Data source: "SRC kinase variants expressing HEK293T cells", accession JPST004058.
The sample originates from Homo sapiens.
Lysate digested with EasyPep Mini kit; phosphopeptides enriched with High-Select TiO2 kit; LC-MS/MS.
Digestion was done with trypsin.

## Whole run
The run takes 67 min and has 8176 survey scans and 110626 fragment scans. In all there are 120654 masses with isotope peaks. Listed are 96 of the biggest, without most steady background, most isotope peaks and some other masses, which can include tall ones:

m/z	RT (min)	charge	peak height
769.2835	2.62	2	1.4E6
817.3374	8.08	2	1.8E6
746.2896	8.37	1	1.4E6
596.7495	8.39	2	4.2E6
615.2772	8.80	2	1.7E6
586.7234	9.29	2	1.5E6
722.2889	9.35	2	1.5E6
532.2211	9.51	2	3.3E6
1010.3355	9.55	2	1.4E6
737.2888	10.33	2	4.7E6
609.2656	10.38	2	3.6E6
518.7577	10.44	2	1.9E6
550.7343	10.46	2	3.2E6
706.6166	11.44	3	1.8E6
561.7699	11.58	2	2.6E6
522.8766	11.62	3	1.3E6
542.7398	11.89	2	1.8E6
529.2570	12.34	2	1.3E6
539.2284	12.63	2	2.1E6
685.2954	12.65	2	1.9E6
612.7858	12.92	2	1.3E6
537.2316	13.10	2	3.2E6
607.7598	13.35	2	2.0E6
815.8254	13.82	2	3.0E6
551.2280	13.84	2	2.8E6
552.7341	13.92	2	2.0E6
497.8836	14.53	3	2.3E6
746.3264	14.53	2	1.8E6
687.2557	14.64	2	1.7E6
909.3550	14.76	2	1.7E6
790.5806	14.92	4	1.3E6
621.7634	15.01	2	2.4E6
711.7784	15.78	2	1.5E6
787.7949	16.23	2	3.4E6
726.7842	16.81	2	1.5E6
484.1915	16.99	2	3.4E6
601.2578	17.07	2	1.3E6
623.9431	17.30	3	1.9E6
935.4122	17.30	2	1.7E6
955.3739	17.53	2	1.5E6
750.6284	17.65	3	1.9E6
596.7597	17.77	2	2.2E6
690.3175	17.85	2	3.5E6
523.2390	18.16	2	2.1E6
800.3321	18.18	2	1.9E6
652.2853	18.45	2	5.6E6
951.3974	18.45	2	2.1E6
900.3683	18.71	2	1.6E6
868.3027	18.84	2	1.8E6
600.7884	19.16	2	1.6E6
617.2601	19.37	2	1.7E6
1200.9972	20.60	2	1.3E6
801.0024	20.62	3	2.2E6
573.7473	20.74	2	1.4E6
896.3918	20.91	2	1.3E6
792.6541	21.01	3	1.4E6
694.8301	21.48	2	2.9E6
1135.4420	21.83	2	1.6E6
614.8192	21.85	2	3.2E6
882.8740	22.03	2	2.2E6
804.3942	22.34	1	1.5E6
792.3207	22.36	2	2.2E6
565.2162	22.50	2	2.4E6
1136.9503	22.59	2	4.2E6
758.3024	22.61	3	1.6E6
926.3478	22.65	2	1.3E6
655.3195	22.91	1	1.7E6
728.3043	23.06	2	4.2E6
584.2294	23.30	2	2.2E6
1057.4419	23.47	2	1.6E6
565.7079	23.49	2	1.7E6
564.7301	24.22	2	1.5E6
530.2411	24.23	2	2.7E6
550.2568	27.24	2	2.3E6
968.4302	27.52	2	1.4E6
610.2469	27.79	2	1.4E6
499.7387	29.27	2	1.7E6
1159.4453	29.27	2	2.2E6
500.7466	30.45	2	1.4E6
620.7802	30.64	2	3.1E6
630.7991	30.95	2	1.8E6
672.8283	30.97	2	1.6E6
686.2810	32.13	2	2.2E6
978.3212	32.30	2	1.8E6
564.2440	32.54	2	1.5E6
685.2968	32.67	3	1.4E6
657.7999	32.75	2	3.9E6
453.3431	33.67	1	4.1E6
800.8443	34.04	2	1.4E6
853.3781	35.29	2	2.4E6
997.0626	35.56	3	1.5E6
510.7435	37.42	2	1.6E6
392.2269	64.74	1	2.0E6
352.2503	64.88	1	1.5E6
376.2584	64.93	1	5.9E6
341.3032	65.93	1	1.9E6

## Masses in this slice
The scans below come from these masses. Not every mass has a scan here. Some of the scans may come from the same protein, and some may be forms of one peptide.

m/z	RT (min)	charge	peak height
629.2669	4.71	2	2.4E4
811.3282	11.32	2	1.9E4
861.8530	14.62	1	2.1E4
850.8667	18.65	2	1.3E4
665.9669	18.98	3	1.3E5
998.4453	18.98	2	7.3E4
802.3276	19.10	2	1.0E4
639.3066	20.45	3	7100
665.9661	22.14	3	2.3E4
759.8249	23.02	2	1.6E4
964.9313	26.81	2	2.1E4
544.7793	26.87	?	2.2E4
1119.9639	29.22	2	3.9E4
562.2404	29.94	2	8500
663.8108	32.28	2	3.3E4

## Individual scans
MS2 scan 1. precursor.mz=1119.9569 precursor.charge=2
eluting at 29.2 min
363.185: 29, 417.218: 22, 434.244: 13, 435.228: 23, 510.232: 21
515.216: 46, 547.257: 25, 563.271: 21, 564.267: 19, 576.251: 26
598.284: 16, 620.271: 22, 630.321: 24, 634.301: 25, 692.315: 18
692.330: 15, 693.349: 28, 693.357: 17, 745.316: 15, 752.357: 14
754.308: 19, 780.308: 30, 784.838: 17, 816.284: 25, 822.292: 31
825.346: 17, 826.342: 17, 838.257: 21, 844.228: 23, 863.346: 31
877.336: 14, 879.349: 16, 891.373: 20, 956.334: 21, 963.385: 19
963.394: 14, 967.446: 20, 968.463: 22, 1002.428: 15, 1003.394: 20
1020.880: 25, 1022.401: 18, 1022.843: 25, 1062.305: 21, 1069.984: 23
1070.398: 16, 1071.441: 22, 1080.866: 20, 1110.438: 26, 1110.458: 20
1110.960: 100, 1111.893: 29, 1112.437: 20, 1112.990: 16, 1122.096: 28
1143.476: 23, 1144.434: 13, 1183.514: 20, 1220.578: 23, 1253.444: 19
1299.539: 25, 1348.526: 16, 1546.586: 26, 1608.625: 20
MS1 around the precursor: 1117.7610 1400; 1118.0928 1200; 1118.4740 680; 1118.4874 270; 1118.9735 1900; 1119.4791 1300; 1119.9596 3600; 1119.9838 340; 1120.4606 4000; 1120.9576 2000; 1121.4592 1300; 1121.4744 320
Best match: QQQFTEEEDNLY(ph)AEASEK, 90%
Assigned peaks:
m/z 363.185: y3
m/z 563.271: y5
m/z 634.301: y6
m/z 877.336: y7
m/z 1348.526: y11
m/z 891.373: b7
m/z 515.216: b4-17
m/z 745.316: b6-17
m/z 1002.428: b8-18
m/z 1003.394: b8-17
m/z 1110.960: precursor-18^2
Looks chimeric with: VVDYSQFQESDDADEDYGR/2 at m/z 1119.46, with y4 510.232, b5 564.267, b8 967.446, b10 1183.514, y13 1546.586

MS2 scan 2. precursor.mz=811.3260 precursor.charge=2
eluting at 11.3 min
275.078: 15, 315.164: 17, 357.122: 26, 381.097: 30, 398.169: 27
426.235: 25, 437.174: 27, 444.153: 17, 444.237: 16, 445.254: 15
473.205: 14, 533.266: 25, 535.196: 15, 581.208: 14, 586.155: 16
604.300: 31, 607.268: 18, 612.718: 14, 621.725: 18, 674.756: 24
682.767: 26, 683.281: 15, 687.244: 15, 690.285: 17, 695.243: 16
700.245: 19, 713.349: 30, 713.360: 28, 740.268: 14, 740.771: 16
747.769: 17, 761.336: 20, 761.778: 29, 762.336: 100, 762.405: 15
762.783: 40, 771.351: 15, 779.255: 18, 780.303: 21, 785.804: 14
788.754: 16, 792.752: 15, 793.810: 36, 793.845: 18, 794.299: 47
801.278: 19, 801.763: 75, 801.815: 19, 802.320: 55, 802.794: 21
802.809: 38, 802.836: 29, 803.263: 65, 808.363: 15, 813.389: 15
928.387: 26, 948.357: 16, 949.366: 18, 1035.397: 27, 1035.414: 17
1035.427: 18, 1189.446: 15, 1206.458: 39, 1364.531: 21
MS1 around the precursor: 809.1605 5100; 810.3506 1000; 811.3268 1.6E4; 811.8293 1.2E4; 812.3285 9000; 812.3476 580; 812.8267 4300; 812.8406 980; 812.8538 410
Best match: EQGTGNSY(ph)TDTSGPK, 85%
Assigned peaks:
m/z 948.357: y8
m/z 1035.397: y9
m/z 1206.458: y11
m/z 1364.531: y13
m/z 682.767: y13^2
m/z 1189.446: y11-17
m/z 398.169: b4-18
m/z 762.336: precursor-98^2
m/z 802.320: precursor-18^2
m/z 802.809: precursor-17^2
m/z 949.366: y8 13C

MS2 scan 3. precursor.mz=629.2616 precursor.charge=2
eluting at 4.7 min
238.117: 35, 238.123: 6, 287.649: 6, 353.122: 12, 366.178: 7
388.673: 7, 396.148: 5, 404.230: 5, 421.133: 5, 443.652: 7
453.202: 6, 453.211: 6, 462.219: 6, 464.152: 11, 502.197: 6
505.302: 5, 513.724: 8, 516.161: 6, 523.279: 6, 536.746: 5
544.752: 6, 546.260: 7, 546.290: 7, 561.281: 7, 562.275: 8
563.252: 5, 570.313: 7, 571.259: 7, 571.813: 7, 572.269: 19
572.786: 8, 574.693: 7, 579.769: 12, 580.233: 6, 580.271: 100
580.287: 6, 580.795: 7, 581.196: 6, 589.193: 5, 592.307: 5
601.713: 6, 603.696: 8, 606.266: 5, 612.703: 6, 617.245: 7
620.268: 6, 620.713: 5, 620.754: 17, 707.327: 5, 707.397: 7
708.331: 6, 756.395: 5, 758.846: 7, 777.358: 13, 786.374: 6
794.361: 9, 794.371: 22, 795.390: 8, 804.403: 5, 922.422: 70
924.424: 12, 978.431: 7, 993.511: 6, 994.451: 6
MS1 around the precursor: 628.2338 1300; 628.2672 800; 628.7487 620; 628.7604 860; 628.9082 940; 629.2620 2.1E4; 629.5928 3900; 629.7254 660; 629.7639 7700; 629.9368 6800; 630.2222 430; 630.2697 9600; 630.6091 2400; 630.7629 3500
Best match: S(ph)PAQSDSTTQR, 99%
Assigned peaks:
m/z 404.230: y3
m/z 592.307: y5
m/z 707.327: y6
m/z 794.361: y7
m/z 922.422: y8
m/z 464.152: b4
m/z 287.649: y5-18^2
m/z 388.673: y7-18^2
m/z 453.202: y8-17^2
m/z 536.746: y10-18^2
m/z 238.117: b3-98
m/z 366.178: b4-98
m/z 453.211: b5-98
m/z 580.271: precursor-98^2
m/z 620.754: precursor-17^2

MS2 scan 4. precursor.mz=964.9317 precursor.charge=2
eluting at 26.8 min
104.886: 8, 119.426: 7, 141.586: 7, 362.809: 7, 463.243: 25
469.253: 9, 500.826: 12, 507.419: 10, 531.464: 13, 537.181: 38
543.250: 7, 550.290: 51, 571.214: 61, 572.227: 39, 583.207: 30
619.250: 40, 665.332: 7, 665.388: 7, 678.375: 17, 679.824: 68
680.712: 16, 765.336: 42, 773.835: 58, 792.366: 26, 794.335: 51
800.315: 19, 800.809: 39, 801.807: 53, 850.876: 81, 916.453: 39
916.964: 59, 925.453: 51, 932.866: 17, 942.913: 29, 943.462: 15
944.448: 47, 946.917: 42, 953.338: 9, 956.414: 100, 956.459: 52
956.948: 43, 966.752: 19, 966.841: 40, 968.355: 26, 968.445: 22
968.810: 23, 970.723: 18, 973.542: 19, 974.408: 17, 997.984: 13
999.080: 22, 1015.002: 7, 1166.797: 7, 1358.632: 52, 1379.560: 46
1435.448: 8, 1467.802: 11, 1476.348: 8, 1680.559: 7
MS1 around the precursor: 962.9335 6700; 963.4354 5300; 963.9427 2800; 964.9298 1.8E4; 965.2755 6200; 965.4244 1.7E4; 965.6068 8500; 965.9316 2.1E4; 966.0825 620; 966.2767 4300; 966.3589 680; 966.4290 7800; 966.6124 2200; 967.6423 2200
Best match: LDVY(ph)TQWHQQSQSTK, 40%
Assigned peaks:
m/z 463.243: y4
m/z 550.290: y5
m/z 943.462: y8
m/z 1358.632: y11
m/z 679.824: y11^2
m/z 850.876: y13^2
m/z 571.214: b4
m/z 800.315: b6
m/z 1379.560: b10
m/z 925.453: y8-18
m/z 956.414: precursor-17^2

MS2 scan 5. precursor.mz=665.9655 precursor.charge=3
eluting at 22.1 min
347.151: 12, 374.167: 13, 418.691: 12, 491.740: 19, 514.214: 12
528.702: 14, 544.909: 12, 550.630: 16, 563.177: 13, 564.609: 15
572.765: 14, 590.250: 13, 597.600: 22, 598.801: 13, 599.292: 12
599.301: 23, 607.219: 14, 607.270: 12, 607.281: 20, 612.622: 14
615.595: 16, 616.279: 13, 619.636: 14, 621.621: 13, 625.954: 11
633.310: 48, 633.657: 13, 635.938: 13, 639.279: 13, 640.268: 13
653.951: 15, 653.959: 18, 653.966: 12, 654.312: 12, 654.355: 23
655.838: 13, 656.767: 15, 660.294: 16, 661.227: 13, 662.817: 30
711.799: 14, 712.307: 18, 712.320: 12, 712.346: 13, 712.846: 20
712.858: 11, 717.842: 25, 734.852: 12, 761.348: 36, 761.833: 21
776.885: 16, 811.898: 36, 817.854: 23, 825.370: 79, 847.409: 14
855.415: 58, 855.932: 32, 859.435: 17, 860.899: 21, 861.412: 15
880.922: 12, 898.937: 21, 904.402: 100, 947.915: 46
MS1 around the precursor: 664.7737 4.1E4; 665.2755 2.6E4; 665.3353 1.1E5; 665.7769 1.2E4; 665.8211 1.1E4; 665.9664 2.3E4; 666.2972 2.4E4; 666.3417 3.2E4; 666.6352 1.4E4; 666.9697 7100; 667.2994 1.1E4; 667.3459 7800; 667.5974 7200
Best match: TSSAQVEGGVHS(ph)LHSYEK, 55% or TSSAQVEGGVHSLHS(ph)YEK, 35%
Assigned peaks (top candidate):
m/z 711.799: y12^2
m/z 761.348: y13^2
m/z 825.370: y14^2
m/z 860.899: y15^2
m/z 904.402: y16^2
m/z 947.915: y17^2
m/z 347.151: b4
m/z 491.740: y8-98^2
m/z 662.817: y12-98^2
m/z 712.346: y13-98^2
m/z 811.898: y15-98^2
m/z 855.415: y16-98^2
m/z 898.937: y17-98^2
m/z 633.310: precursor-98^3
m/z 660.294: precursor-17^3
m/z 374.167: int(SSAQ)
m/z 712.846: y13-98^2 13C

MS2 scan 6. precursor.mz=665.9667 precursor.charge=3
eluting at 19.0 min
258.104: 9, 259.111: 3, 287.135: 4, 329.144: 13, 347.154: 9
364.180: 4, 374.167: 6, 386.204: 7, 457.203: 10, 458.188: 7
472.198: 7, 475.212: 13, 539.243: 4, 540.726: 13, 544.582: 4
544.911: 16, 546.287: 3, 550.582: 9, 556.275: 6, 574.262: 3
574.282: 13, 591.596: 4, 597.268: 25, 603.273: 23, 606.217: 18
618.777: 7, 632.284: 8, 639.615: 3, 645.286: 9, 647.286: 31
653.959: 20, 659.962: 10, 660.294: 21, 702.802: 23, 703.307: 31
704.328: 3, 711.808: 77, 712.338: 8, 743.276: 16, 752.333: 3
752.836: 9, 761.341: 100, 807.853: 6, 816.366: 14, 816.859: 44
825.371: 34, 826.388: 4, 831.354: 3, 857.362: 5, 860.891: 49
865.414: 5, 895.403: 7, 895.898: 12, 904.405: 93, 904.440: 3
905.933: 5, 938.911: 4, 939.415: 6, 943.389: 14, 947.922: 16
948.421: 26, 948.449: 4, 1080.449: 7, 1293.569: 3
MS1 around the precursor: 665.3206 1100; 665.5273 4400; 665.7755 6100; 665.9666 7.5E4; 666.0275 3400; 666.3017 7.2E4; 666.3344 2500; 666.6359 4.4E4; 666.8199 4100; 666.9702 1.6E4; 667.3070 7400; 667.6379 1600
Best match: TSSAQVEGGVHSLHSY(ph)EK, 99%
Assigned peaks:
m/z 606.217: y4
m/z 743.276: y5
m/z 943.389: y7
m/z 472.198: y7^2
m/z 1080.449: y8
m/z 540.726: y8^2
m/z 618.777: y10^2
m/z 1293.569: y11
m/z 647.286: y11^2
m/z 711.808: y12^2
m/z 761.341: y13^2
m/z 825.371: y14^2
m/z 860.891: y15^2
m/z 574.262: y15^3
m/z 904.405: y16^2
m/z 603.273: y16^3
m/z 947.922: y17^2
m/z 632.284: y17^3
m/z 347.154: b4
m/z 475.212: b5
m/z 574.282: b6
m/z 702.802: y12-18^2
m/z 752.333: y13-18^2
m/z 752.836: y13-17^2
m/z 816.366: y14-18^2
m/z 816.859: y14-17^2
m/z 895.403: y16-18^2
m/z 895.898: y16-17^2
m/z 938.911: y17-18^2
m/z 939.415: y17-17^2
m/z 258.104: b3-18
m/z 329.144: b4-18
m/z 457.203: b5-18
m/z 458.188: b5-17
m/z 556.275: b6-18
m/z 546.287: a6
m/z 659.962: precursor-18^3
m/z 660.294: precursor-17^3
m/z 287.135: int(SAQ)
m/z 374.167: int(SSAQ)
m/z 386.204: int(SAQV)
m/z 703.307: y12-18^2 13C
m/z 948.421: y17^2 13C

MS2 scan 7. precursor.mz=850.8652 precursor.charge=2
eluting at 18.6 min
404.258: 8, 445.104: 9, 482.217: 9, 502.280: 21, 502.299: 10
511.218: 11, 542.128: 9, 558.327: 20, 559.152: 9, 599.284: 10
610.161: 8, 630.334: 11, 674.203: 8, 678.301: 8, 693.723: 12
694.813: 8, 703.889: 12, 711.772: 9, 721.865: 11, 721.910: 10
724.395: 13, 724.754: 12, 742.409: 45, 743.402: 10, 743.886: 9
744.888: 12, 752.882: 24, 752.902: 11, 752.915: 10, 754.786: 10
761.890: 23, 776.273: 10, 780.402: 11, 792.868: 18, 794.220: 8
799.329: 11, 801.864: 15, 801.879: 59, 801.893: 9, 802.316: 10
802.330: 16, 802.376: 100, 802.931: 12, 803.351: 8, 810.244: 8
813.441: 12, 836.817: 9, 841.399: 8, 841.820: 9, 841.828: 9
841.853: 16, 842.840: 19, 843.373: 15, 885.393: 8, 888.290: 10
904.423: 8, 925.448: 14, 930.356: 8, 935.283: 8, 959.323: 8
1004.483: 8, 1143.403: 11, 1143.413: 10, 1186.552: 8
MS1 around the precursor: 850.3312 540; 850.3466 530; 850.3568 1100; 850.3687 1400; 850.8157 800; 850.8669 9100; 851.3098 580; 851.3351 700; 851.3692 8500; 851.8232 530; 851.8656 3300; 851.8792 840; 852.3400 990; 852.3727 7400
Best match: NSY(ph)NNSQAPSPGLGSK, 85%
Assigned peaks:
m/z 404.258: y4
m/z 558.327: y6
m/z 742.409: y8
m/z 813.441: y9
m/z 445.104: b3
m/z 559.152: b4
m/z 888.290: b7
m/z 959.323: b8
m/z 1143.413: b10
m/z 724.395: y8-18
m/z 542.128: b4-17
m/z 801.879: precursor-98^2
m/z 841.853: precursor-18^2

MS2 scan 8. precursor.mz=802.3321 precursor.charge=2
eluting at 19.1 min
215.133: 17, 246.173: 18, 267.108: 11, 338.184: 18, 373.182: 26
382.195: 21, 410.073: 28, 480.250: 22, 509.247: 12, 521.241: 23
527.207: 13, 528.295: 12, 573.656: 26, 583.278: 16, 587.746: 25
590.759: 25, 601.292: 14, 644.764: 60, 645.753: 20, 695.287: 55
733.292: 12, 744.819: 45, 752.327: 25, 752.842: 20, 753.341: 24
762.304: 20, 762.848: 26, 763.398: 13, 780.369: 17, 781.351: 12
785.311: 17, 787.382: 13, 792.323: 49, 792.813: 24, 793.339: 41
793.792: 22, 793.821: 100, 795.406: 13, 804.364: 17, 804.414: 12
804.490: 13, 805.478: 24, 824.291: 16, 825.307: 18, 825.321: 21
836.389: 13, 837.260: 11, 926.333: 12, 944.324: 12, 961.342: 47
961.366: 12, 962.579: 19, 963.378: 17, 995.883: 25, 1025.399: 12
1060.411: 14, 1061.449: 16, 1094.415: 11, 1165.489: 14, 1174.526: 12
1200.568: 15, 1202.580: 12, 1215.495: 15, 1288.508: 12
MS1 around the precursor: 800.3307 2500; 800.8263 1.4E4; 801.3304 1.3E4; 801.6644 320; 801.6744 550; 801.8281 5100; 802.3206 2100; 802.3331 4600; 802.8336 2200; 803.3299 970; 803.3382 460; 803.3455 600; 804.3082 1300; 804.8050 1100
Best match: DVTNNVHY(ph)ENYR, 90% or DVTNNVHYENY(ph)R, 10%
Assigned peaks (top candidate):
m/z 338.184: y2
m/z 824.291: y5
m/z 961.366: y6
m/z 1060.411: y7
m/z 587.746: y8^2
m/z 1288.508: y9
m/z 644.764: y9^2
m/z 695.287: y10^2
m/z 744.819: y11^2
m/z 780.369: b7
m/z 944.324: y6-17
m/z 527.207: b5-17
m/z 753.341: precursor-98^2
m/z 793.339: precursor-18^2
m/z 793.821: precursor-17^2

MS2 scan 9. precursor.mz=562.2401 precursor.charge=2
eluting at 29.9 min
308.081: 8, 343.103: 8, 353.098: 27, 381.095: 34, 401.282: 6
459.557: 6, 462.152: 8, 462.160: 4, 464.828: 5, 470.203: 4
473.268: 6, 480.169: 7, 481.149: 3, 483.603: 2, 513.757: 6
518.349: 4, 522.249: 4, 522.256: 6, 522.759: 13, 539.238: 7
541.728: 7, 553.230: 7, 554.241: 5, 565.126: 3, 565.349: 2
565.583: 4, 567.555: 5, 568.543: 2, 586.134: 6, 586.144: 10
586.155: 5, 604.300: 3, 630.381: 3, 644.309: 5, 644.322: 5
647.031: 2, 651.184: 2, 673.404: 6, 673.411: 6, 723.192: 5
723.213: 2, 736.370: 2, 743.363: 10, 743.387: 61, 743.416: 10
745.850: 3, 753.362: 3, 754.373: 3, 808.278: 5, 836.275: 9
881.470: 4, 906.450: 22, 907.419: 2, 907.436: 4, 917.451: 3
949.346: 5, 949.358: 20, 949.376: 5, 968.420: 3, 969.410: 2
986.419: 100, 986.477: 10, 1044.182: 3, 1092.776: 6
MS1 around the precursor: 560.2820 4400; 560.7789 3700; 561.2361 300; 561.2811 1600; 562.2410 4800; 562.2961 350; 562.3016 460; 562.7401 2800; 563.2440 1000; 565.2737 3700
Best match: HY(ph)VY(ph)IIR, 99%
Assigned peaks:
m/z 401.282: y3
m/z 644.322: y4
m/z 743.387: y5
m/z 986.419: y6
m/z 381.095: b2
m/z 480.169: b3
m/z 723.192: b4
m/z 836.275: b5
m/z 949.358: b6
m/z 462.152: b3-18
m/z 353.098: a2
m/z 808.278: a5
m/z 553.230: precursor-18^2
m/z 343.103: int(Y(ph)V)
m/z 470.203: int(Y(ph)II)
m/z 586.134: int(Y(ph)VY(ph))

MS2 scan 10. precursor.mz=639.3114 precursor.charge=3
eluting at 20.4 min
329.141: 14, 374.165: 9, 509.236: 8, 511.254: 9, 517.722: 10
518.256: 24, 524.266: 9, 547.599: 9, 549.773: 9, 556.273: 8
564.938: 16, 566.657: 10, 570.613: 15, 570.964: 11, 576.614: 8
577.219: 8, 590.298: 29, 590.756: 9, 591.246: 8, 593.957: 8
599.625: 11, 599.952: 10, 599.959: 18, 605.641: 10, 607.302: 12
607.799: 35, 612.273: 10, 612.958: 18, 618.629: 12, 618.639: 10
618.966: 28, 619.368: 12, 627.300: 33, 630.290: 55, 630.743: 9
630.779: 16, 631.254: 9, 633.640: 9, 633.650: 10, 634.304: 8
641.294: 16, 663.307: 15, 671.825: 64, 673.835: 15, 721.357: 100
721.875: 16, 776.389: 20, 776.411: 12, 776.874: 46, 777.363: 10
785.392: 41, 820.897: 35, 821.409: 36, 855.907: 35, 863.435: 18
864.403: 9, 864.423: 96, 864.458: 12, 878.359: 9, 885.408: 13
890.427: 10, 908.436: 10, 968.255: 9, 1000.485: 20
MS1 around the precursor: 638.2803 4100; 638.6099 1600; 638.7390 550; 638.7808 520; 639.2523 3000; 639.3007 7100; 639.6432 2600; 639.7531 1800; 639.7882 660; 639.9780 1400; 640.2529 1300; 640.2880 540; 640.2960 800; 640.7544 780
Compared with scan 6, this peptide measures about 79.97 Da lighter. Moved by the same mass, divided by the ion's charge: that scan's y5 to 663.307, y7 to 863.435, y8 to 1000.485, y11^2 to 607.302, y12^2 to 671.825.
Best match: TSSAQVEGGVHSLHSYEK, 99%
Assigned peaks:
m/z 663.307: y5
m/z 776.389: y6
m/z 863.435: y7
m/z 1000.485: y8
m/z 607.302: y11^2
m/z 671.825: y12^2
m/z 721.357: y13^2
m/z 785.392: y14^2
m/z 864.423: y16^2
m/z 576.614: y16^3
m/z 627.300: b13^2
m/z 820.897: b16^2
m/z 885.408: b17^2
m/z 776.874: y14-17^2
m/z 855.907: y16-17^2
m/z 329.141: b4-18
m/z 556.273: b6-18
m/z 518.256: b11-18^2
m/z 633.640: precursor-17^3
m/z 374.165: int(SSAQ)

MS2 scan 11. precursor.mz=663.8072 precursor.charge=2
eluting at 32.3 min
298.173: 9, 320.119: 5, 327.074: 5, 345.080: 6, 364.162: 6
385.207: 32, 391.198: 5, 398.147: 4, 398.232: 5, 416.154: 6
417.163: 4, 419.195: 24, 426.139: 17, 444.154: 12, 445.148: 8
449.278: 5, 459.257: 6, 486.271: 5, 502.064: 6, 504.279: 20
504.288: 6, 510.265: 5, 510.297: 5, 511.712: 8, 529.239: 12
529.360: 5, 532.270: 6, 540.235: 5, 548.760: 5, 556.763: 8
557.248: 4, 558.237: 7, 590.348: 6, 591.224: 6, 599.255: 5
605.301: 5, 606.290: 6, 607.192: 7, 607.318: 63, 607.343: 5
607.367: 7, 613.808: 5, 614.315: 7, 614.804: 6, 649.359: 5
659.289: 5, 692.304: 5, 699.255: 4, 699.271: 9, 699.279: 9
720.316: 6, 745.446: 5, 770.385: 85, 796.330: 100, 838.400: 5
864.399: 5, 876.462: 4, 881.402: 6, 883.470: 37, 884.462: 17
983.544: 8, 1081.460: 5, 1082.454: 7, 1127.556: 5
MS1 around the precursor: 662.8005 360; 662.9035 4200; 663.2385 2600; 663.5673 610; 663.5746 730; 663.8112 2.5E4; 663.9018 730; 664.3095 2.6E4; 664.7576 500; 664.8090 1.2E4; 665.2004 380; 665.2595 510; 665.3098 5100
Best match: Y(ph)TVIYPYTAR, 90%
Assigned peaks:
m/z 510.265: y4
m/z 607.318: y5
m/z 770.385: y6
m/z 883.470: y7
m/z 345.080: b2
m/z 444.154: b3
m/z 557.248: b4
m/z 1081.460: b8
m/z 327.074: b2-18
m/z 426.139: b3-18
m/z 416.154: a3
m/z 529.239: a4

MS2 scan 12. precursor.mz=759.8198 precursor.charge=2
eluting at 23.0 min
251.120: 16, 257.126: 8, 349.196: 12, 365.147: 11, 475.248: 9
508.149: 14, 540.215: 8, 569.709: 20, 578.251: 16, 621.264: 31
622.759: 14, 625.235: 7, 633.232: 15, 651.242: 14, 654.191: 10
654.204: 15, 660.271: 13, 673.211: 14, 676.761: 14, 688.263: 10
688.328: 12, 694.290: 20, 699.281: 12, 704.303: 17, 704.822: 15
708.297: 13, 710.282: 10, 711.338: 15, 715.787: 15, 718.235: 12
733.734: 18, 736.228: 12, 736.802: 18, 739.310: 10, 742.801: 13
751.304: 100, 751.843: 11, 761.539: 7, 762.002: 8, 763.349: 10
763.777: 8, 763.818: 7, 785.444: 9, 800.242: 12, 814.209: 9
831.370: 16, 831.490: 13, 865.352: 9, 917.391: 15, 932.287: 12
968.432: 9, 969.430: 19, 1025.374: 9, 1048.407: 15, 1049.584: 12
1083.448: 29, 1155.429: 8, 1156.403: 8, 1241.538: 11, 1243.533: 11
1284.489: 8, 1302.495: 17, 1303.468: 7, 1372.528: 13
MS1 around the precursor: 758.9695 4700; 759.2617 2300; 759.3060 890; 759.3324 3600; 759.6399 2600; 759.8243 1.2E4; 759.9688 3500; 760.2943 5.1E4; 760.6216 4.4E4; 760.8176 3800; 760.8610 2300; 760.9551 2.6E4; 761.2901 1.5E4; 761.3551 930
Best match: NYSADHY(ph)LQEAK, 99%
Assigned peaks:
m/z 475.248: y4
m/z 831.370: y6
m/z 968.432: y7
m/z 1083.448: y8
m/z 1241.538: y10
m/z 621.264: y10^2
m/z 365.147: b3
m/z 688.263: b6
m/z 651.242: b10^2
m/z 1372.528: b11
m/z 694.290: y11-17^2
m/z 1155.429: b9-17
m/z 660.271: a6
m/z 751.304: precursor-17^2

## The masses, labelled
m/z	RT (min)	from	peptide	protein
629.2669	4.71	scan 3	S(ph)PAQSDSTTQR	AFF4
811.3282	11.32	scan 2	EQGTGNSY(ph)TDTSGPK	AFF4
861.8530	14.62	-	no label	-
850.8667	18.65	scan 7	NSY(ph)NNSQAPSPGLGSK	AFF4
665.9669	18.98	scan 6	TSSAQVEGGVHSLHSY(ph)EK	IMPDH2
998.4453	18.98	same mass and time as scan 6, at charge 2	TSSAQVEGGVHSLHSY(ph)EK	IMPDH2
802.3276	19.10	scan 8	DVTNNVHY(ph)ENYR (site uncertain)	SEPTIN7
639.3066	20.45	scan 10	TSSAQVEGGVHSLHSYEK	IMPDH2
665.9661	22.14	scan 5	TSSAQVEGGVHS(ph)LHSYEK (site uncertain)	IMPDH2
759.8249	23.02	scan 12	NYSADHY(ph)LQEAK	AFF4
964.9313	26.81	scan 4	LDVY(ph)TQWHQQSQSTK (only a guess)	PALLD, if the peptide is right
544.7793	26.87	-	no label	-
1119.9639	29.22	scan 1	QQQFTEEEDNLY(ph)AEASEK	CEP350
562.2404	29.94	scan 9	HY(ph)VY(ph)IIR	SH3PXD2B
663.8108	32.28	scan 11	Y(ph)TVIYPYTAR	SH3PXD2B

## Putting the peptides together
- Scans 2, 3, 7 and 12: 4 peptides of AF4/FMR2 family member 4 (AFF4, Q9UHB7). These scans cover residues 508-522, 549-559, 912-923 and 1034-1049 of its 1163 residues.
- Scans 9 and 11: 2 peptides of SH3 and PX domain-containing protein 2B (SH3PXD2B, A1X283). These scans cover residues 24-30 and 226-235 of its 911 residues.